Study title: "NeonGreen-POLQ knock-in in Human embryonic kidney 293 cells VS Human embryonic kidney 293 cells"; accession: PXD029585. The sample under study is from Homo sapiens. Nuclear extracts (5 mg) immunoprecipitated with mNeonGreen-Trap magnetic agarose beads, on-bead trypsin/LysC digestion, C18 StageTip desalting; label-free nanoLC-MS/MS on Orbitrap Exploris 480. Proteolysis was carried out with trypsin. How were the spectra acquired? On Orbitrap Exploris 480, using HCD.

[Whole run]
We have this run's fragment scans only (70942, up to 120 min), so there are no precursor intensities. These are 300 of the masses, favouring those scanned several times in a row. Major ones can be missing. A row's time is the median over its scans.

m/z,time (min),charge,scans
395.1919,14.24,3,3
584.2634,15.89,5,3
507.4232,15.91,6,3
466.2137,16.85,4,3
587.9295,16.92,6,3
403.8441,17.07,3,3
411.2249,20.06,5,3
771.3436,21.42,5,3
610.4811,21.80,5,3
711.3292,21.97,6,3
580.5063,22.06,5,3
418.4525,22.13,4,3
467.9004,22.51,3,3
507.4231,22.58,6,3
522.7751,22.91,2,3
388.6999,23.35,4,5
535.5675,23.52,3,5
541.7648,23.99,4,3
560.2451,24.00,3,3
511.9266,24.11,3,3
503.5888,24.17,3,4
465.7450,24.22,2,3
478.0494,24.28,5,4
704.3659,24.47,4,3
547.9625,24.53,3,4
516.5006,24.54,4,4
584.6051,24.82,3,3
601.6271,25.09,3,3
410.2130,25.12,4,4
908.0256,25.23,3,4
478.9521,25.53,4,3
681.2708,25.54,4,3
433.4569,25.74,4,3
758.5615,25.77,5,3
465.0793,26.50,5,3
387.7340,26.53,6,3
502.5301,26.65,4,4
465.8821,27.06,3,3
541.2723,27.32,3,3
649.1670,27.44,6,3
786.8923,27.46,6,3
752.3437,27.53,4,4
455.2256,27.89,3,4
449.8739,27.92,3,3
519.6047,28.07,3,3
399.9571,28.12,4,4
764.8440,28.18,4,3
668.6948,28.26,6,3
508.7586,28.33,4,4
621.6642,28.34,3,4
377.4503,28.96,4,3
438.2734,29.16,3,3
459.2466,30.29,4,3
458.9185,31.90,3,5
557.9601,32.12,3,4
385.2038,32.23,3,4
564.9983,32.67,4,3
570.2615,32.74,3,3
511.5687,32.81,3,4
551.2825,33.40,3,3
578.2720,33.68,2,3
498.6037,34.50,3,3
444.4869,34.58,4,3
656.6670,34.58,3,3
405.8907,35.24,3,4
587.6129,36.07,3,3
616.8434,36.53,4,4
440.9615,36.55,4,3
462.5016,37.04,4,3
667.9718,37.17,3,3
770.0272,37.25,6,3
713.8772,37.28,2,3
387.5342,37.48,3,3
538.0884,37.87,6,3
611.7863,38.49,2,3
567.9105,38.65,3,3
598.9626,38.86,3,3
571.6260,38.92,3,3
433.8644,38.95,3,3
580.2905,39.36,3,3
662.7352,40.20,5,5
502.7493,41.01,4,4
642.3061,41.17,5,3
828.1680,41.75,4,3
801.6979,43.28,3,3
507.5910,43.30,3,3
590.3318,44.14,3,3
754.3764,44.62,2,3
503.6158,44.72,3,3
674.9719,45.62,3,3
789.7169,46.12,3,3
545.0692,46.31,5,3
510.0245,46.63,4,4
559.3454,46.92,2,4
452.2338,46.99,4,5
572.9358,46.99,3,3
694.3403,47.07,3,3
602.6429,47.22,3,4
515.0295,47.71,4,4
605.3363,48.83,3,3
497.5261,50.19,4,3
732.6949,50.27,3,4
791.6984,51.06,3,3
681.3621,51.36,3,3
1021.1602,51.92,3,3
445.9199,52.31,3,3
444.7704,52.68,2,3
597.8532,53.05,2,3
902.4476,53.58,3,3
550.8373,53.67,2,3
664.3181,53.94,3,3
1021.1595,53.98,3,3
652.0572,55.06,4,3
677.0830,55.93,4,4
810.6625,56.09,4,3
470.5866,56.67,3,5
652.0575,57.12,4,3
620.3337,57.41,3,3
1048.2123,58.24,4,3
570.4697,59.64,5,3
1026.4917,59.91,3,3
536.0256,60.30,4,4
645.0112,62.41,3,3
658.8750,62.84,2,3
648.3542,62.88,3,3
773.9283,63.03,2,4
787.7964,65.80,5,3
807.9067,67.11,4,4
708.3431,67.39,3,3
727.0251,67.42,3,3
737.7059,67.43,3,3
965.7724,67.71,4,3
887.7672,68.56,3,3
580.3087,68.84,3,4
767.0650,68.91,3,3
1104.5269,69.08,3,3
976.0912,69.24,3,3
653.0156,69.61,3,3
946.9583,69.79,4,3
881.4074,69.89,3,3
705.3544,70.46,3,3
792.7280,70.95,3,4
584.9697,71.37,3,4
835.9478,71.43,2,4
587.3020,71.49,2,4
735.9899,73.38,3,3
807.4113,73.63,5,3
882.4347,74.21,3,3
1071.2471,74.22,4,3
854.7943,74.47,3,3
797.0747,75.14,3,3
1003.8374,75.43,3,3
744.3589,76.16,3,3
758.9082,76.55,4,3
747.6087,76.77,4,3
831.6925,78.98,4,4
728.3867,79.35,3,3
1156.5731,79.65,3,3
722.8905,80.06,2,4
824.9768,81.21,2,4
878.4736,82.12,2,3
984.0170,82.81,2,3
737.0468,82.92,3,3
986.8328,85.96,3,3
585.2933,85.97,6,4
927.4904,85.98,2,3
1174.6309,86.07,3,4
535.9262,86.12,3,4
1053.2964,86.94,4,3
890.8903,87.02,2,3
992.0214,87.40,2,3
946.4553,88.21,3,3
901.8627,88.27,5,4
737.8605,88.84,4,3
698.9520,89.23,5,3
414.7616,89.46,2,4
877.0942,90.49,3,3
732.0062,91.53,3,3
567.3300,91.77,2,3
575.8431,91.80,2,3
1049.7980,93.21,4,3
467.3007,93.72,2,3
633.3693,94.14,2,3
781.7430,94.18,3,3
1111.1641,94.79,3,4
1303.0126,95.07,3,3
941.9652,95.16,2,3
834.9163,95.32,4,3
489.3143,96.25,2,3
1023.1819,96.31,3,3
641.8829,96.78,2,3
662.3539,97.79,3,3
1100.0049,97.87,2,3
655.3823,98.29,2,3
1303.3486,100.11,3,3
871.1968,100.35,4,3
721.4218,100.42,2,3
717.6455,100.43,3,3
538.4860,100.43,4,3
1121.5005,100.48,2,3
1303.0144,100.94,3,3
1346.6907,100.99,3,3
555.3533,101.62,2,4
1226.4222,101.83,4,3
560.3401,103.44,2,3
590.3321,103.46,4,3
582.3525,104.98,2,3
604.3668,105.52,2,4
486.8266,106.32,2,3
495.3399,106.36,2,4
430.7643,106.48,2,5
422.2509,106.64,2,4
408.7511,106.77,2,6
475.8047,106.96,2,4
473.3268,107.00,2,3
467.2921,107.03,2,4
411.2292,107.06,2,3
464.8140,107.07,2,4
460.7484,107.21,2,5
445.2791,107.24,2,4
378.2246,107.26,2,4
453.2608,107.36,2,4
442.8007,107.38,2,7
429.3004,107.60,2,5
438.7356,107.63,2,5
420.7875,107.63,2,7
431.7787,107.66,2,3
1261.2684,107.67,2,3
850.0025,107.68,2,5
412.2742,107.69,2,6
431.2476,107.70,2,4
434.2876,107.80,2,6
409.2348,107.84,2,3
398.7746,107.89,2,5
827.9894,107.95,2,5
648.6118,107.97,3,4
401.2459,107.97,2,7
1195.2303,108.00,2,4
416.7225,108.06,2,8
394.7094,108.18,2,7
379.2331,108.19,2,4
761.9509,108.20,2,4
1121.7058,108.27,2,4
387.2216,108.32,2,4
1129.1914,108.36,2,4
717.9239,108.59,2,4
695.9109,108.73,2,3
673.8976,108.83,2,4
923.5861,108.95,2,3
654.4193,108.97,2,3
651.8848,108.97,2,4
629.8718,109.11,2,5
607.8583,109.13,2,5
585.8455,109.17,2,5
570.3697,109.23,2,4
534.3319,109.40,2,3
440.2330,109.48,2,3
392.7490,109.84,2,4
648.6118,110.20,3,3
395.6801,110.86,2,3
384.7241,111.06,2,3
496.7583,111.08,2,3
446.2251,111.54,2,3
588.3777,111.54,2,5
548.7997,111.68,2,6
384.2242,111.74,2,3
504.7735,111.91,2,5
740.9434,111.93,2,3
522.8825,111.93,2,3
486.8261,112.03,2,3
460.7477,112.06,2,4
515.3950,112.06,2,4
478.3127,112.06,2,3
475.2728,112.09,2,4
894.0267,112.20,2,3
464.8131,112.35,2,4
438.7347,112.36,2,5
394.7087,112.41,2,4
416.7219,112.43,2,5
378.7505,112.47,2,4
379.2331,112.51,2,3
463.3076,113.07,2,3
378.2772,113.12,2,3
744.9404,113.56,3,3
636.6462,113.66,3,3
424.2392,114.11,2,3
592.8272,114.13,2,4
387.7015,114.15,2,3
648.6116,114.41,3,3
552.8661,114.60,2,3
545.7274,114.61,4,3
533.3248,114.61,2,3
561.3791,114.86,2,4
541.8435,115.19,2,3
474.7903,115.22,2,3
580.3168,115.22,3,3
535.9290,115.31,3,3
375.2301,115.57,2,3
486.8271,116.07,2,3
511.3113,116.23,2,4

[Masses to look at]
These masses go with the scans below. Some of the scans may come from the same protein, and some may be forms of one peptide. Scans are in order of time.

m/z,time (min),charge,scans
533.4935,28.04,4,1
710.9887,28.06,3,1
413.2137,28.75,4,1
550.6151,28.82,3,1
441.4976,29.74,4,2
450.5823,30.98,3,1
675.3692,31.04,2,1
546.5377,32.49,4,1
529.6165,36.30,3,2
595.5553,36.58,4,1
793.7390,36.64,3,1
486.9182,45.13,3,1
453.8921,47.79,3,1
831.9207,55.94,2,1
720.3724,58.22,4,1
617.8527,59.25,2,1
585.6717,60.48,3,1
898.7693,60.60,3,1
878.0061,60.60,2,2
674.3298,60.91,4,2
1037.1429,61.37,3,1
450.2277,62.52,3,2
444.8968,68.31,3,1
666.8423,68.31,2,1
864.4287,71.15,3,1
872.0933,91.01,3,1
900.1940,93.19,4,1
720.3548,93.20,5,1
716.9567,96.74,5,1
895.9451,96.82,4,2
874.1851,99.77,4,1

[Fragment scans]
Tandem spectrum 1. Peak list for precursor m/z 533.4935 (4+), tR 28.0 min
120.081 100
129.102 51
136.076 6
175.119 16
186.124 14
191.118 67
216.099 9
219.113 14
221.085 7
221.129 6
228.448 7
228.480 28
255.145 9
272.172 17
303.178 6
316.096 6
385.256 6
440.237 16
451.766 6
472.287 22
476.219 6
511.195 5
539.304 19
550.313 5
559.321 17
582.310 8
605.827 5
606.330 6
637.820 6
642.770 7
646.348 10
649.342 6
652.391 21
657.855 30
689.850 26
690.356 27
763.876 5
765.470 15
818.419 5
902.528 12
Best hit: GKPM(ox)EHVSSPCDSNSSSLPR (90%)
Source protein: PWWP domain-containing DNA repair factor 3A (PWWP3A, Q2TAK8)
Assigned peaks:
| m/z | ion |
|---|---|
| 175.119 | y1+ |
| 186.124 | b2+ |
| 255.145 | y2-NH3+ |
| 272.172 | y2+ |
| 385.256 | y3+ |
| 472.287 | y4+ |
| 476.219 | b9-H2O++ |
| 559.321 | y5+ |
| 642.770 | b12++ |
| 646.348 | y6+ |
| 818.419 | b8-CH4SO+ |
Probable co-eluting peptide: AFSQNM(ox)HLIVHQR (3+), giving b2+ 219.113, y2+ 303.178, y3+ 440.237, y4+ 539.304, y5+ 652.391, y6+ 765.470, y7+ 902.528

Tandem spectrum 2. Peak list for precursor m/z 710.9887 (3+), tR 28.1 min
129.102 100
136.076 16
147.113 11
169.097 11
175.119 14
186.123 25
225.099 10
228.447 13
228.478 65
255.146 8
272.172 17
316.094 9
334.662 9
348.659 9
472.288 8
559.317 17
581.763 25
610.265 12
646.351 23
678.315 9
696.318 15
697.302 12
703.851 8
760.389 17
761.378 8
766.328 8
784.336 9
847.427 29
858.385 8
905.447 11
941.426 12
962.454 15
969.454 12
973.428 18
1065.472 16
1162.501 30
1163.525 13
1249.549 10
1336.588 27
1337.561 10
The same neutral mass as scan 1, in a different charge state and at about the same time. Recurring here: that scan's b2+, y1+, y2+, y4+, y5+ and y6+.
Best hit: GKPM(ox)EHVSSPCDSNSSSLPR (99%)
Source protein: PWWP domain-containing DNA repair factor 3A (PWWP3A, Q2TAK8)
Assigned peaks:
| m/z | ion |
|---|---|
| 169.097 | b2-NH3+ |
| 175.119 | y1+ |
| 186.123 | b2+ |
| 255.146 | y2-NH3+ |
| 272.172 | y2+ |
| 316.094 | int(PCD) |
| 348.659 | b6++ |
| 472.288 | y4+ |
| 559.317 | y5+ |
| 581.763 | y11++ |
| 610.265 | int(PM(ox)EHV) |
| 646.351 | y6+ |
| 678.315 | b6-H2O+ |
| 696.318 | b6+ |
| 697.302 | int(PM(ox)EHVS) |
| 760.389 | y7+ |
| 847.427 | y8+ |
| 905.447 | b9-CH4SO+ |
| 941.426 | y18-CH4SO++ |
| 962.454 | y9+ |
| 969.454 | b9+ |
| 973.428 | y18++ |
| 1065.472 | y10+ |
| 1162.501 | y11+ |
| 1249.549 | y12+ |
| 1336.588 | y13+ |

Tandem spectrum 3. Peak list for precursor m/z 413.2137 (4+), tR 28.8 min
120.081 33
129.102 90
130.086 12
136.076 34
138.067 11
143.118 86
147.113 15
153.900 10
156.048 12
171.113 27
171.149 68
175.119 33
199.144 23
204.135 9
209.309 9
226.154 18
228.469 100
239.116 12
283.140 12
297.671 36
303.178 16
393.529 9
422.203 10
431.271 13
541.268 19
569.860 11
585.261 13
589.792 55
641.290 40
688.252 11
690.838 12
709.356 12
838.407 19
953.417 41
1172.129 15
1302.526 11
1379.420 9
Best hit: AVVVCPKDEDYKQR (99%)
Source protein: Heterogeneous nuclear ribonucleoprotein U (HNRNPU, Q00839)
Assigned peaks:
| m/z | ion |
|---|---|
| 136.076 | imm(Y) |
| 143.118 | a2+ |
| 171.113 | b2+ |
| 171.149 | int(VV-CO) |
| 175.119 | y1+ |
| 199.144 | int(VV) |
| 226.154 | int(PK) |
| 297.671 | y4++ |
| 303.178 | y2+ |
| 393.529 | y9+++ |
| 431.271 | y3+ |
| 541.268 | y8++ |
| 589.792 | y9++ |
| 641.290 | y10++ |
| 690.838 | y11++ |
| 709.356 | y5+ |
| 838.407 | y6+ |
| 953.417 | y7+ |

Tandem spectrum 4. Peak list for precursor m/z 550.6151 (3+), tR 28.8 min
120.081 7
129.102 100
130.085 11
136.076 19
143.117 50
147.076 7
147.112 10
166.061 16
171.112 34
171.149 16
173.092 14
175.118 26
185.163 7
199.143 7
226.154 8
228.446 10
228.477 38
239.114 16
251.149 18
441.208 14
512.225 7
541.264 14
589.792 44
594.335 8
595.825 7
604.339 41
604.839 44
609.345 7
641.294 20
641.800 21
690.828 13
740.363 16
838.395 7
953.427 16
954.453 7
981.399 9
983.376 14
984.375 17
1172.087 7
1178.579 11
Same neutral mass as scan 3, at another charge and at about the same time. Recurring here: scan 3's b2+, y1+, y6+, y7+, y8++, y9++, y10++ and y11++.
Best hit: AVVVCPKDEDYKQR (99%)
Source protein: Heterogeneous nuclear ribonucleoprotein U (HNRNPU, Q00839)
Assigned peaks:
| m/z | ion |
|---|---|
| 136.076 | imm(Y) |
| 143.117 | a2+ |
| 171.112 | b2+ |
| 175.118 | y1+ |
| 541.264 | y8++ |
| 589.792 | y9++ |
| 594.335 | y4+ |
| 641.294 | y10++ |
| 641.800 | y10++ iso1 |
| 690.828 | y11++ |
| 740.363 | y12++ |
| 838.395 | y6+ |
| 953.427 | y7+ |
| 1178.579 | y9+ |

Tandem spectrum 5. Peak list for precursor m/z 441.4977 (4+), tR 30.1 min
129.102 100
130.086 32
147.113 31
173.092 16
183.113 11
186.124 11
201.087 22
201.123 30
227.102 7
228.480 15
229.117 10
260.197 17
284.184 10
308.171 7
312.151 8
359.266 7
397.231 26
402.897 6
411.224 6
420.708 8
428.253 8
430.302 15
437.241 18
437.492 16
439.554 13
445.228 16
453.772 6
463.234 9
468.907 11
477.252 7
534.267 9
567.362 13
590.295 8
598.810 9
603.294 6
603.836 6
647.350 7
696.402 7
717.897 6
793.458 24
Best hit: KAEVEGKDLPEHAVLK (99%)
Source protein: Heterogeneous nuclear ribonucleoprotein U (HNRNPU, Q00839)
Assigned peaks:
| m/z | ion |
|---|---|
| 129.102 | y1-H2O+ |
| 130.086 | y1-NH3+ |
| 147.113 | y1+ |
| 173.092 | int(AE-CO) |
| 183.113 | b2-NH3+ |
| 186.124 | int(GK) |
| 201.087 | int(AE) |
| 201.123 | int(EV-CO) |
| 227.102 | int(PE) |
| 229.117 | int(EV) |
| 260.197 | y2+ |
| 284.184 | y5++ |
| 308.171 | int(HAV) |
| 312.151 | b3-NH3+ |
| 359.266 | y3+ |
| 397.231 | y7++ |
| 402.897 | y11+++ |
| 411.224 | b4-NH3+ |
| 420.708 | b8-NH3++ |
| 428.253 | b4+ |
| 430.302 | y4+ |
| 437.241 | prec-NH3++++ |
| 437.492 | prec-NH3++++ iso1 |
| 445.228 | b12+++ |
| 453.772 | y8++ |
| 468.907 | b13+++ |
| 477.252 | b9-NH3++ |
| 534.267 | int(PEHAV) |
| 567.362 | y5+ |
| 590.295 | b11-NH3++ |
| 598.810 | b11++ |
| 603.836 | y11++ |
| 647.350 | int(PEHAVL) |
| 696.402 | y6+ |
| 717.897 | y13++ |
| 793.458 | y7+ |

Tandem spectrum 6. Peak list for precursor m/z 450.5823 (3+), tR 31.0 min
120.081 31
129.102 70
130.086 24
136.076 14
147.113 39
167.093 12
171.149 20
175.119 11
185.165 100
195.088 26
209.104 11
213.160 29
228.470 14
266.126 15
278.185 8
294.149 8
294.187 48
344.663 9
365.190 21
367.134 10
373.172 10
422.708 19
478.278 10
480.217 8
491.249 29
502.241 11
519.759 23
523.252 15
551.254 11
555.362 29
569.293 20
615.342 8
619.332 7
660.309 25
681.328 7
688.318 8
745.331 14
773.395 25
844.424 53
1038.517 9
Best hit: IVVGHAIHNDFK (99%)
Source protein: Interferon-stimulated 20 kDa exonuclease-like 2 (ISG20L2, Q9H9L3)
Assigned peaks:
| m/z | ion |
|---|---|
| 120.081 | imm(F) |
| 129.102 | y1-H2O+ |
| 130.086 | y1-NH3+ |
| 147.113 | y1+ |
| 167.093 | int(GH-CO) |
| 185.165 | a2+ |
| 195.088 | int(GH) |
| 209.104 | int(HA) |
| 213.160 | b2+ |
| 266.126 | int(GHA) |
| 367.134 | int(HND) |
| 480.217 | int(IHND) |
| 491.249 | y8++ |
| 519.759 | y9++ |
| 523.252 | y4+ |
| 569.293 | y10++ |
| 660.309 | y5+ |
| 773.395 | y6+ |
| 844.424 | y7+ |
| 1038.517 | y9+ |

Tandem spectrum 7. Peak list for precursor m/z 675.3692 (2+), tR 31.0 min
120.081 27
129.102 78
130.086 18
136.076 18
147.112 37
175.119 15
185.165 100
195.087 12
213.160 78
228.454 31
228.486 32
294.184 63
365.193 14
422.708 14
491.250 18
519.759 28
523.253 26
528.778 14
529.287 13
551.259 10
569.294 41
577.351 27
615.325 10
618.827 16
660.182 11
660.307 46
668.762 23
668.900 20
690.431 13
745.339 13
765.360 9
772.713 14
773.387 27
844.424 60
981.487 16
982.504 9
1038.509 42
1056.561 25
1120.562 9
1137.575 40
Same neutral mass as scan 6, in a different charge state and at about the same time. The peaks in common include scan 6's y4+, y5+, y6+, y7+, y8++, y9+, y9++ and y10++.
Best hit: IVVGHAIHNDFK (99%)
Source protein: Interferon-stimulated 20 kDa exonuclease-like 2 (ISG20L2, Q9H9L3)
Assigned peaks:
| m/z | ion |
|---|---|
| 120.081 | imm(F) |
| 129.102 | y1-H2O+ |
| 130.086 | y1-NH3+ |
| 147.112 | y1+ |
| 185.165 | a2+ |
| 195.087 | int(GH) |
| 213.160 | b2+ |
| 294.184 | y2+ |
| 365.193 | int(IHN) |
| 491.250 | y8++ |
| 519.759 | y9++ |
| 523.253 | y4+ |
| 528.778 | b10++ |
| 569.294 | y10++ |
| 577.351 | b6+ |
| 618.827 | y11++ |
| 660.307 | y5+ |
| 690.431 | b7+ |
| 773.387 | y6+ |
| 844.424 | y7+ |
| 981.487 | y8+ |
| 1038.509 | y9+ |
| 1056.561 | b10+ |
| 1120.562 | y10-NH3+ |
| 1137.575 | y10+ |

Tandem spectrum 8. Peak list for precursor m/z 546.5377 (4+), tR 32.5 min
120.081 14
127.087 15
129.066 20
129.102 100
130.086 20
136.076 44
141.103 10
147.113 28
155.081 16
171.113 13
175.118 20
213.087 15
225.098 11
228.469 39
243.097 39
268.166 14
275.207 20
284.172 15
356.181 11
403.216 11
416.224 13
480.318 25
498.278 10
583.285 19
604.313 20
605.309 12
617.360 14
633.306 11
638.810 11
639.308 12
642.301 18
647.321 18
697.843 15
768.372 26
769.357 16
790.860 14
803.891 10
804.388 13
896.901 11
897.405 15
Best hit: GPLVLPAGGGAQDESGSRIHHK (90%)
Source protein: PWWP domain-containing DNA repair factor 3A (PWWP3A, Q2TAK8)
Assigned peaks:
| m/z | ion |
|---|---|
| 127.087 | a2+ |
| 129.102 | y1-H2O+ |
| 130.086 | y1-NH3+ |
| 147.113 | y1+ |
| 155.081 | b2+ |
| 268.166 | b3+ |
| 284.172 | y2+ |
| 480.318 | b5+ |
| 583.285 | y10++ |
| 638.810 | y11-NH3++ |
| 639.308 | y11-NH3++ iso1 |
| 647.321 | y11++ |
| 768.372 | y15++ |
| 803.891 | y16++ |
| 804.388 | y16++ iso1 |

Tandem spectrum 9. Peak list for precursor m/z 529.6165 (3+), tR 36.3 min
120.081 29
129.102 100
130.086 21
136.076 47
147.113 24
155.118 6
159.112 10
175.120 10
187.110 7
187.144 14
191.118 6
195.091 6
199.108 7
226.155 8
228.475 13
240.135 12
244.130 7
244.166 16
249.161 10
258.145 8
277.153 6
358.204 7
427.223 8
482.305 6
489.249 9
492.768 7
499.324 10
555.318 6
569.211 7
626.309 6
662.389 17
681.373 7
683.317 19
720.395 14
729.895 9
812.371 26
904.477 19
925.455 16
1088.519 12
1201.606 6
Best hit: KASVLYIEGHMNPK (99%)
Source protein: PWWP domain-containing DNA repair factor 3A (PWWP3A, Q2TAK8)
Assigned peaks:
| m/z | ion |
|---|---|
| 129.102 | y1-H2O+ |
| 130.086 | y1-NH3+ |
| 136.076 | imm(Y) |
| 147.113 | y1+ |
| 226.155 | y2-H2O+ |
| 240.135 | int(ASV-H2O) |
| 244.166 | y2+ |
| 249.161 | int(LY-CO) |
| 258.145 | int(ASV) |
| 277.153 | int(LY) |
| 358.204 | y3+ |
| 489.249 | y4+ |
| 499.324 | b5+ |
| 626.309 | y5+ |
| 662.389 | b6+ |
| 812.371 | y7+ |
| 925.455 | y8+ |
| 1088.519 | y9+ |
| 1201.606 | y10+ |

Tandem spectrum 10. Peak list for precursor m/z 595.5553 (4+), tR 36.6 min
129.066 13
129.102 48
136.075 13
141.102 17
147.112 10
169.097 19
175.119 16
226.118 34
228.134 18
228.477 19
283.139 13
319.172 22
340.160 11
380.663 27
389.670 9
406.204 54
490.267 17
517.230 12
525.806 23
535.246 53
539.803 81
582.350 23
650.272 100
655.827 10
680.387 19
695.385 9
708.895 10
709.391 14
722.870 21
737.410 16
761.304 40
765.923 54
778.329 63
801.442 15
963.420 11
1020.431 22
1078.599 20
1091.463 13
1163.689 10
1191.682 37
Best hit: KSENPRGPLVLPAGGGAQDESGSR (99%)
Source protein: PWWP domain-containing DNA repair factor 3A (PWWP3A, Q2TAK8)
Assigned peaks:
| m/z | ion |
|---|---|
| 129.066 | int(AG) |
| 141.102 | int(PA-CO) |
| 169.097 | int(PA) |
| 175.119 | y1+ |
| 226.118 | int(PAG) |
| 283.139 | int(PAGG) |
| 319.172 | y3+ |
| 340.160 | int(PAGGG) |
| 380.663 | y7-H2O++ |
| 389.670 | y7++ |
| 406.204 | y4+ |
| 490.267 | b9++ |
| 517.230 | y5-H2O+ |
| 535.246 | y5+ |
| 539.803 | b10++ |
| 650.272 | y6+ |
| 680.387 | b13++ |
| 708.895 | b14++ |
| 709.391 | b14++ iso1 |
| 737.410 | b15++ |
| 761.304 | y7-NH3+ |
| 765.923 | b16++ |
| 778.329 | y7+ |
| 801.442 | b17++ |
| 963.420 | y10+ |
| 1020.431 | y11+ |
| 1078.599 | b10+ |
| 1091.463 | y12+ |
| 1163.689 | a11+ |
| 1191.682 | b11+ |

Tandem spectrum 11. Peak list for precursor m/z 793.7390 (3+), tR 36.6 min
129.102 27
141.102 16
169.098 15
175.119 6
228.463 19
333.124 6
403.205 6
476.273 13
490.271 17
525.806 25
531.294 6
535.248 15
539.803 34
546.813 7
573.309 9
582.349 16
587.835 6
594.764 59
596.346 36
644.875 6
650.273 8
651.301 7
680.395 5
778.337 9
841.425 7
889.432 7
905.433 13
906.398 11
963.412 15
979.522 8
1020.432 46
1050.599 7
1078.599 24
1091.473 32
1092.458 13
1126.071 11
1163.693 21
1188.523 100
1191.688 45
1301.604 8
The same neutral mass as scan 10, in a different charge state and at about the same time. Recurring here: that scan's b13++, y1+, y5+, y6+, y7+, y10+, y11+ and y12+.
Best hit: KSENPRGPLVLPAGGGAQDESGSR (99%)
Source protein: PWWP domain-containing DNA repair factor 3A (PWWP3A, Q2TAK8)
Assigned peaks:
| m/z | ion |
|---|---|
| 141.102 | int(PA-CO) |
| 169.098 | int(PA) |
| 175.119 | y1+ |
| 490.271 | b9++ |
| 531.294 | b10-NH3++ |
| 535.248 | y5+ |
| 539.803 | b10++ |
| 587.835 | b11-NH3++ |
| 594.764 | y13++ |
| 596.346 | b11++ |
| 644.875 | b12++ |
| 650.273 | y6+ |
| 651.301 | y14++ |
| 680.395 | b13++ |
| 778.337 | y7+ |
| 906.398 | y9+ |
| 963.412 | y10+ |
| 979.522 | b9+ |
| 1020.432 | y11+ |
| 1050.599 | a10+ |
| 1078.599 | b10+ |
| 1091.473 | y12+ |
| 1126.071 | y23++ |
| 1163.693 | a11+ |
| 1188.523 | y13+ |
| 1191.688 | b11+ |
| 1301.604 | y14+ |

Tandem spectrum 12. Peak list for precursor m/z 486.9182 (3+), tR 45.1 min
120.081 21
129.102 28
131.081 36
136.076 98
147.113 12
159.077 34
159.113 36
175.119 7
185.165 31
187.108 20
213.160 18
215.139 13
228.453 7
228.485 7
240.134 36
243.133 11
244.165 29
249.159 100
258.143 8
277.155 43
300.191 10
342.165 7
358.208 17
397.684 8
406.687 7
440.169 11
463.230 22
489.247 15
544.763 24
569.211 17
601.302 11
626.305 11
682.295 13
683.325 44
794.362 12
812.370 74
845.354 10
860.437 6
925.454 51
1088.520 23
Compared with scan 9, the neutral mass is about 128.09 Da lighter. Recurring here: that scan's y1+, y2+, y3+, y4+, y5+, y7+, y8+ and y9+.
Best hit: ASVLYIEGHMNPK (99%)
Source protein: PWWP domain-containing DNA repair factor 3A (PWWP3A, Q2TAK8)
Assigned peaks:
| m/z | ion |
|---|---|
| 129.102 | y1-H2O+ |
| 131.081 | a2+ |
| 136.076 | imm(Y) |
| 147.113 | y1+ |
| 159.077 | b2+ |
| 159.113 | int(SV-CO) |
| 185.165 | int(VL-CO) |
| 187.108 | int(SV) |
| 213.160 | int(VL) |
| 215.139 | int(IE-CO) |
| 240.134 | b3-H2O+ |
| 243.133 | int(IE) |
| 244.165 | y2+ |
| 249.159 | int(LY-CO) |
| 258.143 | b3+ |
| 277.155 | int(LY) |
| 300.191 | int(SVL) |
| 342.165 | y6++ |
| 358.208 | y3+ |
| 397.684 | y7-H2O++ |
| 406.687 | y7++ |
| 440.169 | int(GHMN) |
| 463.230 | y8++ |
| 489.247 | y4+ |
| 544.763 | y9++ |
| 601.302 | y10++ |
| 626.305 | y5+ |
| 683.325 | y6+ |
| 794.362 | y7-H2O+ |
| 812.370 | y7+ |
| 925.454 | y8+ |
| 1088.520 | y9+ |

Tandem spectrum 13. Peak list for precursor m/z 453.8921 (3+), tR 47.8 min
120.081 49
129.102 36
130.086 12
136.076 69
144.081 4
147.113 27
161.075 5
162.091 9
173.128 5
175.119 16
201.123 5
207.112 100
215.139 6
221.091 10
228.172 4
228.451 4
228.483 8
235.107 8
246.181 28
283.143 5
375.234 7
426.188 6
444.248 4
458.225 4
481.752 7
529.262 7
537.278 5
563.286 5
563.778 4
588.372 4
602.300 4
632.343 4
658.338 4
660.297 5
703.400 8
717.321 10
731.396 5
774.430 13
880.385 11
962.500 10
Best hit: SFYGMADKVDVK (99%)
Source protein: Alpha-1,6-mannosyl-glycoprotein 2-beta-N-acetylglucosaminyltransferase (MGAT2, Q10469)
Assigned peaks:
| m/z | ion |
|---|---|
| 120.081 | imm(F) |
| 129.102 | y1-H2O+ |
| 130.086 | y1-NH3+ |
| 136.076 | imm(Y) |
| 147.113 | y1+ |
| 207.112 | a2+ |
| 221.091 | int(YG) |
| 228.172 | y2-H2O+ |
| 235.107 | b2+ |
| 246.181 | y2+ |
| 458.225 | int(DKVD) |
| 481.752 | y9++ |
| 563.286 | y10++ |
| 588.372 | y5+ |
| 703.400 | y6+ |
| 774.430 | y7+ |
| 962.500 | y9+ |

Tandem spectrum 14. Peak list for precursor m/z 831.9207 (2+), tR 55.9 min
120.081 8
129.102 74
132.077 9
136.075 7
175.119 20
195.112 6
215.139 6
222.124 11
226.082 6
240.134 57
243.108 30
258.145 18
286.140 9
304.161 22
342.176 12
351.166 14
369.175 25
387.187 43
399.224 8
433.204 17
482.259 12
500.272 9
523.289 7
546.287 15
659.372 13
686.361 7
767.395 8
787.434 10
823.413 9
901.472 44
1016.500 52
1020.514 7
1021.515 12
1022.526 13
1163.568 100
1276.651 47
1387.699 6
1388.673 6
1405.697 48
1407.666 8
Best hit: EKEIFDNQLLEER (99%)
Source protein: PWWP domain-containing DNA repair factor 3A (PWWP3A, Q2TAK8)
Assigned peaks:
| m/z | ion |
|---|---|
| 120.081 | imm(F) |
| 175.119 | y1+ |
| 240.134 | b2-H2O+ |
| 243.108 | int(NQ) |
| 258.145 | b2+ |
| 304.161 | y2+ |
| 369.175 | b3-H2O+ |
| 387.187 | b3+ |
| 433.204 | y3+ |
| 482.259 | b4-H2O+ |
| 500.272 | b4+ |
| 546.287 | y4+ |
| 659.372 | y5+ |
| 767.395 | y12++ |
| 787.434 | y6+ |
| 823.413 | prec-NH3++ |
| 901.472 | y7+ |
| 1016.500 | y8+ |
| 1163.568 | y9+ |
| 1276.651 | y10+ |
| 1388.673 | y11-NH3+ |
| 1405.697 | y11+ |

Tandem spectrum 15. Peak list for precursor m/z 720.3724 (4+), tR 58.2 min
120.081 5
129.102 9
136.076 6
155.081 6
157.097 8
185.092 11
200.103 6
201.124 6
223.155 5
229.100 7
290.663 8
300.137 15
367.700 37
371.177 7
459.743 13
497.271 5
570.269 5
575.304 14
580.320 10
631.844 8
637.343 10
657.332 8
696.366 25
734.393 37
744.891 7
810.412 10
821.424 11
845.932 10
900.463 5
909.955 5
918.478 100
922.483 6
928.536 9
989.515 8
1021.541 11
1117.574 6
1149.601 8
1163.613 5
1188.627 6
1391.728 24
Best hit: LDGSQRPPAVQLEPMAAGAAPSPGPGPGPR (99%)
Source protein: PWWP domain-containing DNA repair factor 3A (PWWP3A, Q2TAK8)
Assigned peaks:
| m/z | ion |
|---|---|
| 155.081 | int(PG) |
| 157.097 | int(PS-CO) |
| 185.092 | int(PS) |
| 200.103 | int(AAG) |
| 201.124 | a2+ |
| 229.100 | int(PM) |
| 290.663 | y6++ |
| 300.137 | int(PMA) |
| 367.700 | y8++ |
| 371.177 | int(PMAA) |
| 459.743 | y10++ |
| 575.304 | b11++ |
| 580.320 | y6+ |
| 631.844 | b12++ |
| 637.343 | y7+ |
| 657.332 | b6+ |
| 696.366 | b13++ |
| 734.393 | y8+ |
| 744.891 | b14++ |
| 810.412 | b15++ |
| 821.424 | y9+ |
| 845.932 | b16++ |
| 900.463 | y10-H2O+ |
| 909.955 | b18++ |
| 918.478 | y10+ |
| 989.515 | y11+ |
| 1021.541 | b10+ |
| 1117.574 | y13+ |
| 1149.601 | b11+ |
| 1391.728 | b13+ |

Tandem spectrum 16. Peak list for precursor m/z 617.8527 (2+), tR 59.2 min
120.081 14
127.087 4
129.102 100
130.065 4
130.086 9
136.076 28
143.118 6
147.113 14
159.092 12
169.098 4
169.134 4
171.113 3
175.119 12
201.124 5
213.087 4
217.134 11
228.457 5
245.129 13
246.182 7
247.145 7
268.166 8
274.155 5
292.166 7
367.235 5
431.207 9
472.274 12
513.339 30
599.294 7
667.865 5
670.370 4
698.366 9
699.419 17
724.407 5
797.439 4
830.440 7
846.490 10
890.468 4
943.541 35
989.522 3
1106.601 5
Best hit: KYPFWPAVVK (99%)
Source protein: PWWP domain-containing DNA repair factor 3A (PWWP3A, Q2TAK8)
Assigned peaks:
| m/z | ion |
|---|---|
| 120.081 | imm(F) |
| 129.102 | y1-H2O+ |
| 130.086 | y1-NH3+ |
| 136.076 | imm(Y) |
| 143.118 | int(AV-CO) |
| 147.113 | y1+ |
| 159.092 | imm(W) |
| 169.098 | int(PA) |
| 171.113 | int(AV) |
| 217.134 | int(PF-CO) |
| 245.129 | int(PF) |
| 246.182 | y2+ |
| 268.166 | int(PAV) |
| 274.155 | b2-H2O+ |
| 292.166 | b2+ |
| 367.235 | int(PAVV) |
| 431.207 | int(PFW) |
| 472.274 | y8++ |
| 513.339 | y5+ |
| 599.294 | int(PFWPA) |
| 698.366 | int(PFWPAV) |
| 699.419 | y6+ |
| 846.490 | y7+ |
| 890.468 | b7+ |
| 943.541 | y8+ |
| 989.522 | b8+ |
| 1106.601 | y9+ |

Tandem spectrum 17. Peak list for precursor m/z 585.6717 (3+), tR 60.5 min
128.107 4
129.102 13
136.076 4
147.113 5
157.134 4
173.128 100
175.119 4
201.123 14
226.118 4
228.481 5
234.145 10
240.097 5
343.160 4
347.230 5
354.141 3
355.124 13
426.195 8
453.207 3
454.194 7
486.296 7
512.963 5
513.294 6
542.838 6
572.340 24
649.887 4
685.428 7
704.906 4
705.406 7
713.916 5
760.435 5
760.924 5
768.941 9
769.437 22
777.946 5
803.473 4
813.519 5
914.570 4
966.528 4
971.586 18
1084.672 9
Best hit: SIQQDVLGTKLPQLSK (99%)
Source protein: PWWP domain-containing DNA repair factor 3A (PWWP3A, Q2TAK8)
Assigned peaks:
| m/z | ion |
|---|---|
| 129.102 | y1-H2O+ |
| 147.113 | y1+ |
| 173.128 | a2+ |
| 201.123 | b2+ |
| 226.118 | int(PQ) |
| 234.145 | y2+ |
| 343.160 | int(QDV) |
| 347.230 | y3+ |
| 486.296 | y9++ |
| 542.838 | y10++ |
| 572.340 | y5+ |
| 649.887 | y12++ |
| 685.428 | y6+ |
| 705.406 | y13-NH3++ |
| 713.916 | y13++ |
| 768.941 | y14-H2O++ |
| 769.437 | y14-NH3++ |
| 777.946 | y14++ |
| 813.519 | y7+ |
| 914.570 | y8+ |
| 971.586 | y9+ |
| 1084.672 | y10+ |

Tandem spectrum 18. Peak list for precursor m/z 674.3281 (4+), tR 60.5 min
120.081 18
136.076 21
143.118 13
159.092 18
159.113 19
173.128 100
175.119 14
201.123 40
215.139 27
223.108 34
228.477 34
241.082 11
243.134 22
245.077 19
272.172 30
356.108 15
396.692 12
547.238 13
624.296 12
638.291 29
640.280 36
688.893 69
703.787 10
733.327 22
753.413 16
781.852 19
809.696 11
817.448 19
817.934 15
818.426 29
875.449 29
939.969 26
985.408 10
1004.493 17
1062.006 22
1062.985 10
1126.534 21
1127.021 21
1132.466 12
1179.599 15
Best hit: SILEEDEEDEEPPRVLLYHEPR (99%)
Source protein: PWWP domain-containing DNA repair factor 3A (PWWP3A, Q2TAK8)
Assigned peaks:
| m/z | ion |
|---|---|
| 136.076 | imm(Y) |
| 173.128 | a2+ |
| 175.119 | y1+ |
| 201.123 | b2+ |
| 215.139 | int(LE-CO) |
| 243.134 | int(LE) |
| 245.077 | int(ED) |
| 272.172 | y2+ |
| 624.296 | y20++++ |
| 688.893 | y11++ |
| 753.413 | y12++ |
| 817.934 | y13++ |
| 875.449 | y14++ |
| 939.969 | y15++ |
| 1004.493 | y16++ |
| 1062.006 | y17++ |
| 1126.534 | y18++ |

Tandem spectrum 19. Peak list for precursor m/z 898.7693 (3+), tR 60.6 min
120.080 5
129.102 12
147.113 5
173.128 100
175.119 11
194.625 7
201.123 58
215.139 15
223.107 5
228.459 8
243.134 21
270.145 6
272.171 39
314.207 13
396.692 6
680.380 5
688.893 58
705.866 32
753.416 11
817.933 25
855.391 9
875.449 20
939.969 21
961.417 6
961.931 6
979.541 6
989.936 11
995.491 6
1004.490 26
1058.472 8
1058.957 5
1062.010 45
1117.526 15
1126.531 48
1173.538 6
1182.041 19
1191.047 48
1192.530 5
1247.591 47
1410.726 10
Same neutral mass as scan 18, at another charge and at about the same time. Recurring here: that scan's y11++, y12++, y13++, y14++, y15++, y16++, y17++ and y18++.
Best hit: SILEEDEEDEEPPRVLLYHEPR (99%)
Source protein: PWWP domain-containing DNA repair factor 3A (PWWP3A, Q2TAK8)
Assigned peaks:
| m/z | ion |
|---|---|
| 173.128 | a2+ |
| 175.119 | y1+ |
| 201.123 | b2+ |
| 215.139 | int(LE-CO) |
| 243.134 | int(LE) |
| 272.171 | y2+ |
| 314.207 | b3+ |
| 680.380 | y11-NH3++ |
| 688.893 | y11++ |
| 753.416 | y12++ |
| 817.933 | y13++ |
| 875.449 | y14++ |
| 939.969 | y15++ |
| 995.491 | y16-H2O++ |
| 1004.490 | y16++ |
| 1062.010 | y17++ |
| 1117.526 | y18-H2O++ |
| 1126.531 | y18++ |
| 1182.041 | y19-H2O++ |
| 1191.047 | y19++ |
| 1247.591 | y20++ |

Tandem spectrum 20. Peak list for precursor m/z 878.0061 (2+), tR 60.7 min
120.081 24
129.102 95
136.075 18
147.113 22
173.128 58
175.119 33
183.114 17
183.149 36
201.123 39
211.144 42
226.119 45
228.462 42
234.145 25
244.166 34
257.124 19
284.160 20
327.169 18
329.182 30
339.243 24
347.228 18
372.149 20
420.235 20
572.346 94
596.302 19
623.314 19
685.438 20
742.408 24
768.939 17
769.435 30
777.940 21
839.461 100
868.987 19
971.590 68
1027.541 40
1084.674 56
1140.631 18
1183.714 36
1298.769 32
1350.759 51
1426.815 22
The same neutral mass as scan 17, at another charge and at about the same time. Recurring here: scan 17's b2+, y1+, y2+, y3+, y5+, y9+, y10+ and y14++.
Best hit: SIQQDVLGTKLPQLSK (99%)
Source protein: PWWP domain-containing DNA repair factor 3A (PWWP3A, Q2TAK8)
Assigned peaks:
| m/z | ion |
|---|---|
| 129.102 | y1-H2O+ |
| 147.113 | y1+ |
| 173.128 | a2+ |
| 183.114 | b2-H2O+ |
| 183.149 | int(LP-CO) |
| 201.123 | b2+ |
| 211.144 | int(LP) |
| 226.119 | int(PQ) |
| 234.145 | y2+ |
| 257.124 | int(QQ) |
| 329.182 | b3+ |
| 347.228 | y3+ |
| 372.149 | int(QQD) |
| 572.346 | y5+ |
| 768.939 | y14-H2O++ |
| 769.435 | y14-NH3++ |
| 777.940 | y14++ |
| 868.987 | prec-H2O++ |
| 971.590 | y9+ |
| 1084.674 | y10+ |
| 1298.769 | y12+ |
| 1426.815 | y13+ |
Probable co-eluting peptide: ISTPQTNTVPIKPLISTPPVSSQPK (3+), giving y2+ 244.166, y7+ 742.408, y8+ 839.461, y10+ 1027.541, y11+ 1140.631, y13+ 1350.759

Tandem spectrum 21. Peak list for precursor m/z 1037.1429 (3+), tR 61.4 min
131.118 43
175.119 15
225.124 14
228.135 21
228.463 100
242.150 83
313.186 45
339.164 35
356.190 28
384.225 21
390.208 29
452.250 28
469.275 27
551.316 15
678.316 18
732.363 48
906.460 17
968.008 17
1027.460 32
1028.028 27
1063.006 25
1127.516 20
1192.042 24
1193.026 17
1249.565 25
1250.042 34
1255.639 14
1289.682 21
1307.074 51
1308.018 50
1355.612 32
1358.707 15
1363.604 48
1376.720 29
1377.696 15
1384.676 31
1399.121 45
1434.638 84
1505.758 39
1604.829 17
Best hit: LQAALDDEEAGGRPAMEPGN(-nh3)GSLDLGGDSAGR (35%)
Source protein: Heterogeneous nuclear ribonucleoprotein U (HNRNPU, Q00839), if the peptide is right
Assigned peaks:
| m/z | ion |
|---|---|
| 175.119 | y1+ |
| 225.124 | b2-NH3+ |
| 228.135 | int(LGG) |
| 242.150 | b2+ |
| 313.186 | b3+ |
| 384.225 | b4+ |
| 390.208 | y4+ |
| 678.316 | y15++ |
| 732.363 | y8+ |
| 1027.460 | y22++ |
| 1063.006 | y23++ |
| 1127.516 | y24++ |
| 1192.042 | y25++ |
| 1249.565 | y26++ |
| 1307.074 | y27++ |
| 1355.612 | y15+ |
| 1363.604 | y28++ |
| 1399.121 | y29++ |
| 1434.638 | y30++ |

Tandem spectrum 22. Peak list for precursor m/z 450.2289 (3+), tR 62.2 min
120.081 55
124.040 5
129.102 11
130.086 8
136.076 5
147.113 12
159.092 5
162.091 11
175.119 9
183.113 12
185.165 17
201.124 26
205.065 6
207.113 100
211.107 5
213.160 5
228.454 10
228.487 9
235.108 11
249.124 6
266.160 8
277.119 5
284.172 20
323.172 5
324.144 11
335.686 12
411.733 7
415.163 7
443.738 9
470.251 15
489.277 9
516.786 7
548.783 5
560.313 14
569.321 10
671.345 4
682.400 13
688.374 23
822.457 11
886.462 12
Best hit: SFEVGM(ox)LVWHK (99%)
Source protein: PWWP domain-containing DNA repair factor 3A (PWWP3A, Q2TAK8)
Assigned peaks:
| m/z | ion |
|---|---|
| 120.081 | imm(F) |
| 129.102 | y1-H2O+ |
| 130.086 | y1-NH3+ |
| 147.113 | y1+ |
| 159.092 | imm(W) |
| 185.165 | int(LV-CO) |
| 205.065 | int(GM(ox)) |
| 207.113 | a2+ |
| 213.160 | int(LV) |
| 235.108 | b2+ |
| 249.124 | int(FE-CO) |
| 266.160 | y2-H2O+ |
| 277.119 | int(FE) |
| 284.172 | y2+ |
| 324.144 | int(WH) |
| 411.733 | y7-CH4SO++ |
| 443.738 | y7++ |
| 470.251 | y3+ |
| 548.783 | y9-H2O++ |
| 569.321 | y4+ |
| 682.400 | y5+ |
| 886.462 | y7+ |

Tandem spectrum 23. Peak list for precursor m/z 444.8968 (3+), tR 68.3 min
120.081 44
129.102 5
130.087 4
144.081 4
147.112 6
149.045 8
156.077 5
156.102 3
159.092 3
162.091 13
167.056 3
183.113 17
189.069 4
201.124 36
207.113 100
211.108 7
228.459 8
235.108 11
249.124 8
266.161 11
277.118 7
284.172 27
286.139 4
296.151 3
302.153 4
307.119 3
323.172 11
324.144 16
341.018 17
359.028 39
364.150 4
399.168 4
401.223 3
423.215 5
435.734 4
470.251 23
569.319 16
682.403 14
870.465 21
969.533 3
Relative to scan 22, the neutral mass is about 16.00 Da lighter. The peaks in common include that scan's b2+, y1+, y2+, y3+, y4+ and y5+. Shifted by that mass, divided by the ion's charge: that scan's y7+ to 870.465, y7++ to 435.734.
Best hit: SFEVGMLVWHK (99%)
Source protein: PWWP domain-containing DNA repair factor 3A (PWWP3A, Q2TAK8)
Assigned peaks:
| m/z | ion |
|---|---|
| 120.081 | imm(F) |
| 129.102 | y1-H2O+ |
| 130.087 | y1-NH3+ |
| 147.112 | y1+ |
| 159.092 | imm(W) |
| 189.069 | int(GM) |
| 207.113 | a2+ |
| 235.108 | b2+ |
| 249.124 | int(FE-CO) |
| 266.161 | y2-H2O+ |
| 277.118 | int(FE) |
| 284.172 | y2+ |
| 286.139 | int(EVG) |
| 296.151 | int(WH-CO) |
| 302.153 | int(GML) |
| 324.144 | int(WH) |
| 364.150 | b3+ |
| 401.223 | int(VGML) |
| 423.215 | int(VWH) |
| 435.734 | y7++ |
| 470.251 | y3+ |
| 569.319 | y4+ |
| 682.403 | y5+ |
| 870.465 | y7+ |
| 969.533 | y8+ |

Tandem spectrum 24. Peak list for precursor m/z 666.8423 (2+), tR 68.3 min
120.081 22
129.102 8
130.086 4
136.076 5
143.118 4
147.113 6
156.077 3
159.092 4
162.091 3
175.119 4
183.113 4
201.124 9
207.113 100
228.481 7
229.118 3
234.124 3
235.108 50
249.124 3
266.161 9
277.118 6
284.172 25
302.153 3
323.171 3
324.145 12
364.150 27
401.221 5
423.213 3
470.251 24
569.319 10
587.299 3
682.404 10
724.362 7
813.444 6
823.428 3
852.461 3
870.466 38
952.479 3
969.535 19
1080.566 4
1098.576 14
Same neutral mass as scan 23, at another charge and at about the same time. The peaks in common include scan 23's b3+, y1+, y2+, y3+, y4+, y5+, y7+ and y8+.
Best hit: SFEVGMLVWHK (99%)
Source protein: PWWP domain-containing DNA repair factor 3A (PWWP3A, Q2TAK8)
Assigned peaks:
| m/z | ion |
|---|---|
| 120.081 | imm(F) |
| 129.102 | y1-H2O+ |
| 130.086 | y1-NH3+ |
| 147.113 | y1+ |
| 159.092 | imm(W) |
| 201.124 | int(EV-CO) |
| 207.113 | a2+ |
| 229.118 | int(EV) |
| 235.108 | b2+ |
| 249.124 | int(FE-CO) |
| 266.161 | y2-H2O+ |
| 277.118 | int(FE) |
| 284.172 | y2+ |
| 302.153 | int(GML) |
| 324.145 | int(WH) |
| 364.150 | b3+ |
| 401.221 | int(VGML) |
| 423.213 | int(VWH) |
| 470.251 | y3+ |
| 569.319 | y4+ |
| 682.404 | y5+ |
| 813.444 | y6+ |
| 870.466 | y7+ |
| 969.535 | y8+ |
| 1080.566 | y9-H2O+ |
| 1098.576 | y9+ |

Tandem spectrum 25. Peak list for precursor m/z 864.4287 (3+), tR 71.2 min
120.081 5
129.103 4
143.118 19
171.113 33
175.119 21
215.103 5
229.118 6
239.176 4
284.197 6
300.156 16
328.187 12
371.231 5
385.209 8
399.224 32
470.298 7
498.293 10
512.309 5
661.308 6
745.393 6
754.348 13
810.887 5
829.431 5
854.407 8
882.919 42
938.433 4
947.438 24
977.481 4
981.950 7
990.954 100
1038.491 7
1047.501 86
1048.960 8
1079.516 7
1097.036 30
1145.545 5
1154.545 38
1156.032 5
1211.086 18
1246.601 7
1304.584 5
Best hit: VALDVLSEGSIWSQESSAGTGRADR (99%)
Source protein: PWWP domain-containing DNA repair factor 3A (PWWP3A, Q2TAK8)
Assigned peaks:
| m/z | ion |
|---|---|
| 143.118 | a2+ |
| 171.113 | b2+ |
| 175.119 | y1+ |
| 215.103 | int(DV) |
| 229.118 | int(LD) |
| 284.197 | b3+ |
| 300.156 | int(ALD) |
| 328.187 | int(LDV) |
| 371.231 | a4+ |
| 399.224 | b4+ |
| 470.298 | a5+ |
| 498.293 | b5+ |
| 661.308 | y13++ |
| 754.348 | y14++ |
| 810.887 | y15++ |
| 854.407 | y16++ |
| 882.919 | y17++ |
| 938.433 | y18-H2O++ |
| 947.438 | y18++ |
| 977.481 | y10+ |
| 981.950 | y19-H2O++ |
| 990.954 | y19++ |
| 1038.491 | y20-H2O++ |
| 1047.501 | y20++ |
| 1097.036 | y21++ |
| 1145.545 | y22-H2O++ |
| 1154.545 | y22++ |
| 1211.086 | y23++ |
| 1246.601 | y24++ |
| 1304.584 | y13-NH3+ |

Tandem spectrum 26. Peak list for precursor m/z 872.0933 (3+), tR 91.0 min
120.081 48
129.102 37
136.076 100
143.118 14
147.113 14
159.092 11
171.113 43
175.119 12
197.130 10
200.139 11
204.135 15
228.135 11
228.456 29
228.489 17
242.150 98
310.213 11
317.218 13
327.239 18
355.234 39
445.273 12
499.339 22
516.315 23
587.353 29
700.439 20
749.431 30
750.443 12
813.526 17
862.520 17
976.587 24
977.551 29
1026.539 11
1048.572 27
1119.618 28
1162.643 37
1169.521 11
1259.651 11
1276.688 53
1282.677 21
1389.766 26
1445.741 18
Best hit: LGCGSFAGSFLEYYAADISYPVRK (90%)
Source protein: PWWP domain-containing DNA repair factor 3A (PWWP3A, Q2TAK8)
Assigned peaks:
| m/z | ion |
|---|---|
| 120.081 | imm(F) |
| 129.102 | y1-H2O+ |
| 136.076 | imm(Y) |
| 143.118 | a2+ |
| 147.113 | y1+ |
| 171.113 | b2+ |
| 197.130 | int(PV) |
| 499.339 | y4+ |
| 749.431 | y6+ |
| 862.520 | y7+ |
| 977.551 | y8+ |
| 1048.572 | y9+ |
| 1119.618 | y10+ |
| 1169.521 | b12+ |
| 1282.677 | y11+ |
| 1445.741 | y12+ |
Probable co-eluting peptide: GLALLNGEYLLAAQLGK (2+), giving y2+ 204.135, b3+ 242.150, y3+ 317.218, b4+ 355.234, y5+ 516.315, y6+ 587.353, y7+ 700.439, y9+ 976.587, y11+ 1162.643, y12+ 1276.688, y13+ 1389.766

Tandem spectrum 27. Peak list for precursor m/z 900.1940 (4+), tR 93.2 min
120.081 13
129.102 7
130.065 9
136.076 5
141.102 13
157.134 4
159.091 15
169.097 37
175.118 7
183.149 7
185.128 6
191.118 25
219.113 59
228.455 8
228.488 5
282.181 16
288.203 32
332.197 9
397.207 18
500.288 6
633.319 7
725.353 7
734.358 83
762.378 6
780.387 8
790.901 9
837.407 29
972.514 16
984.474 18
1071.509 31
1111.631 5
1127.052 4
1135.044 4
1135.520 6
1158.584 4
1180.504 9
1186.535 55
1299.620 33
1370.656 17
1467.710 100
Best hit: SKDFRDYLM(ox)STHFWGPVANWGLPIAAINDMK with an M+1 precursor (30%)
Source protein: Mitochondrial pyruvate carrier 1 (MPC1, Q9Y5U8), if the peptide is right
Assigned peaks:
| m/z | ion |
|---|---|
| 120.081 | imm(F) |
| 129.102 | y1-H2O+ |
| 136.076 | imm(Y) |
| 159.091 | imm(W) |
| 762.378 | y7+ |
| 972.514 | y9+ |
| 1135.044 | b19++ |

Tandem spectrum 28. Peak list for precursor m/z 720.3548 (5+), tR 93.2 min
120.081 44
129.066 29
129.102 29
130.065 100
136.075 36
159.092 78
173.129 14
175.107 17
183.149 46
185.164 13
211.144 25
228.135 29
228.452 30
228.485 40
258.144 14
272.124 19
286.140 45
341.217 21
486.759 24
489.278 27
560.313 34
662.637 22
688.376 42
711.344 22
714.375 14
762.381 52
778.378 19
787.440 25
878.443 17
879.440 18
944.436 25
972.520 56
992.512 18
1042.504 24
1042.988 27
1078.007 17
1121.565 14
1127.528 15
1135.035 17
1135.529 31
Best hit: SKDFRDYLM(ox)STHFWGPVANWGLPIAAINDMK with an M+1 precursor (55%)
Source protein: Mitochondrial pyruvate carrier 1 (MPC1, Q9Y5U8), if the peptide is right
Assigned peaks:
| m/z | ion |
|---|---|
| 120.081 | imm(F) |
| 129.102 | y1-H2O+ |
| 136.075 | imm(Y) |
| 159.092 | imm(W) |
| 486.759 | y9++ |
| 762.381 | y7+ |
| 944.436 | b15++ |
| 972.520 | y9+ |
| 1042.504 | b17++ |
| 1078.007 | b18++ |
| 1135.035 | b19++ |
| 1135.529 | b19++ iso1 |

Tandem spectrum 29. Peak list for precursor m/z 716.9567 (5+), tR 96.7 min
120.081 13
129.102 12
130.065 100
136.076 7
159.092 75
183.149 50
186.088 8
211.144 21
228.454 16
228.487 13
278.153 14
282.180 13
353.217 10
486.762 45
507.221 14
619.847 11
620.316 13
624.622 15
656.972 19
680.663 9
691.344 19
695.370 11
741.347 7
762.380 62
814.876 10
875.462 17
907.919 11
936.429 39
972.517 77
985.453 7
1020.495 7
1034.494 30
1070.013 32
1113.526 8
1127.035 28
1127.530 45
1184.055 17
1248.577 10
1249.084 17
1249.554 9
Best hit: SKDFRDYLMSTHFWGPVANWGLPIAAINDMK (99%)
Source protein: Mitochondrial pyruvate carrier 1 (MPC1, Q9Y5U8)
Assigned peaks:
| m/z | ion |
|---|---|
| 120.081 | imm(F) |
| 129.102 | y1-H2O+ |
| 136.076 | imm(Y) |
| 159.092 | imm(W) |
| 183.149 | int(LP-CO) |
| 186.088 | int(AN) |
| 211.144 | int(LP) |
| 278.153 | y2+ |
| 282.180 | int(PIA) |
| 353.217 | int(PIAA) |
| 486.762 | y9++ |
| 507.221 | y4+ |
| 624.622 | b15+++ |
| 656.972 | b16+++ |
| 691.344 | y6+ |
| 741.347 | b12++ |
| 762.380 | y7+ |
| 814.876 | b13++ |
| 875.462 | y8+ |
| 907.919 | b14++ |
| 936.429 | b15++ |
| 972.517 | y9+ |
| 1034.494 | b17++ |
| 1070.013 | b18++ |
| 1127.035 | b19++ |
| 1127.530 | b19++ iso1 |
| 1248.577 | b21++ |
| 1249.084 | b21++ iso1 |

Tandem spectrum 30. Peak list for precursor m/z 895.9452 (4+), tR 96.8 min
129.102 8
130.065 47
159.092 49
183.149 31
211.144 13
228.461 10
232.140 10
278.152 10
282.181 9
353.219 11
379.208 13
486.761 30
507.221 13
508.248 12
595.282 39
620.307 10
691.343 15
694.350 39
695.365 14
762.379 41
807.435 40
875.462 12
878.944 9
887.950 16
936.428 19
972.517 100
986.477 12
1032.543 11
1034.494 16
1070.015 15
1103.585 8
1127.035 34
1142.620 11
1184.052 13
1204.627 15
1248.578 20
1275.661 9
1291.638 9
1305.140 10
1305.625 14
Same neutral mass as scan 29, in a different charge state and at about the same time. Recurring here: that scan's b21++, y2+, y4+, y6+, y7+, y8+, y9+ and y9++.
Best hit: SKDFRDYLMSTHFWGPVANWGLPIAAINDMK (90%)
Source protein: Mitochondrial pyruvate carrier 1 (MPC1, Q9Y5U8)
Assigned peaks:
| m/z | ion |
|---|---|
| 129.102 | y1-H2O+ |
| 159.092 | imm(W) |
| 183.149 | int(LP-CO) |
| 211.144 | int(LP) |
| 278.152 | y2+ |
| 282.181 | int(PIA) |
| 353.219 | int(PIAA) |
| 486.761 | y9++ |
| 507.221 | y4+ |
| 620.307 | y5+ |
| 691.343 | y6+ |
| 762.379 | y7+ |
| 875.462 | y8+ |
| 936.428 | b15++ |
| 972.517 | y9+ |
| 1034.494 | b17++ |
| 1070.015 | b18++ |
| 1127.035 | b19++ |
| 1142.620 | y11+ |
| 1248.578 | b21++ |

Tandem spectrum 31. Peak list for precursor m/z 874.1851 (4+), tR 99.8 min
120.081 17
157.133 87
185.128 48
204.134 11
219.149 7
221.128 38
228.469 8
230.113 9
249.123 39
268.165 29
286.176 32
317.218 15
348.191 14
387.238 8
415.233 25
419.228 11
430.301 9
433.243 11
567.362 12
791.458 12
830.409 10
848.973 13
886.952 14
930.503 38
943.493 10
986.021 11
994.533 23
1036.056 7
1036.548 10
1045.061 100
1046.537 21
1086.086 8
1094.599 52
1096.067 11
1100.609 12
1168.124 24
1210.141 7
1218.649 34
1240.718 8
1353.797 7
Best hit: DFRDYLMSTHFWGPVANWGLPIAAINDMKK (45%)
Source protein: Mitochondrial pyruvate carrier 1 (MPC1, Q9Y5U8), if the peptide is right
Assigned peaks:
| m/z | ion |
|---|---|
| 120.081 | imm(F) |
| 1100.609 | y10+ |
Probable co-eluting peptide: AITFVTQYDVELFQRIEHLIGK (3+), giving b2+ 185.128, y2+ 204.134, b3+ 286.176, y3+ 317.218, y4+ 430.301, b4+ 433.243, y5+ 567.362, y10+ 1240.718, y11+ 1353.797

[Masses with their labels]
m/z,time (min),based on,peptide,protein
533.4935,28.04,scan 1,GKPM(ox)EHVSSPCDSNSSSLPR,PWWP3A
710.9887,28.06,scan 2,GKPM(ox)EHVSSPCDSNSSSLPR,PWWP3A
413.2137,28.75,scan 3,AVVVCPKDEDYKQR,HNRNPU
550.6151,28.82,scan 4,AVVVCPKDEDYKQR,HNRNPU
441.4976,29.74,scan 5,KAEVEGKDLPEHAVLK,HNRNPU
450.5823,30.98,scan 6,IVVGHAIHNDFK,ISG20L2
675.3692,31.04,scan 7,IVVGHAIHNDFK,ISG20L2
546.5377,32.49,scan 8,GPLVLPAGGGAQDESGSRIHHK,PWWP3A
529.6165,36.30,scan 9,KASVLYIEGHMNPK,PWWP3A
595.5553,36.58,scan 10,KSENPRGPLVLPAGGGAQDESGSR,PWWP3A
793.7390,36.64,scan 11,KSENPRGPLVLPAGGGAQDESGSR,PWWP3A
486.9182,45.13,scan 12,ASVLYIEGHMNPK,PWWP3A
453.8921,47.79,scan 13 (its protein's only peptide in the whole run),SFYGMADKVDVK,MGAT2 (rests on one peptide)
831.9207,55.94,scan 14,EKEIFDNQLLEER,PWWP3A
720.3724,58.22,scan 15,LDGSQRPPAVQLEPMAAGAAPSPGPGPGPR,PWWP3A
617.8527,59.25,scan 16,KYPFWPAVVK,PWWP3A
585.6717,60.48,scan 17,SIQQDVLGTKLPQLSK,PWWP3A
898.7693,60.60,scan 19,SILEEDEEDEEPPRVLLYHEPR,PWWP3A
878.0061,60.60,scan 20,SIQQDVLGTKLPQLSK,PWWP3A
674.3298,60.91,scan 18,SILEEDEEDEEPPRVLLYHEPR,PWWP3A
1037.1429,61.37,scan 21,LQAALDDEEAGGRPAMEPGN(-nh3)GSLDLGGDSAGR (only a guess),"HNRNPU, if the peptide is right"
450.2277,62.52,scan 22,SFEVGM(ox)LVWHK,PWWP3A
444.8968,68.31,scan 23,SFEVGMLVWHK,PWWP3A
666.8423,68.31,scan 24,SFEVGMLVWHK,PWWP3A
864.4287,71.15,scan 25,VALDVLSEGSIWSQESSAGTGRADR,PWWP3A
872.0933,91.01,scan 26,LGCGSFAGSFLEYYAADISYPVRK,PWWP3A
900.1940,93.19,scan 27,SKDFRDYLM(ox)STHFWGPVANWGLPIAAINDMK with an M+1 precursor (only a guess),"MPC1, if the peptide is right"
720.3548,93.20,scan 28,SKDFRDYLM(ox)STHFWGPVANWGLPIAAINDMK with an M+1 precursor (uncertain),"MPC1, if the peptide is right"
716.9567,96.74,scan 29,SKDFRDYLMSTHFWGPVANWGLPIAAINDMK,MPC1
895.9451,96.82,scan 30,SKDFRDYLMSTHFWGPVANWGLPIAAINDMK,MPC1
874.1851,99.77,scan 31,DFRDYLMSTHFWGPVANWGLPIAAINDMKK (only a guess),"MPC1, if the peptide is right"

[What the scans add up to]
- Scans 1, 2, 8, 9, 10, 11, 12, 14, 15, 16, 17, 18, 19, 20, 22, 23, 24, 25 and 26: 13 peptides of PWWP domain-containing DNA repair factor 3A (PWWP3A, Q2TAK8). These scans cover residues 93-117, 121-140, 182-209, 305-334, 386-418, 421-430, 438-451, 499-538 and 693-705 of its 710 residues.
- Scans 3, 4 and 5: 2 peptides of Heterogeneous nuclear ribonucleoprotein U (HNRNPU, Q00839). These scans cover residues 603-616 and 620-635 of its 825 residues. Scan 21 may belong here too.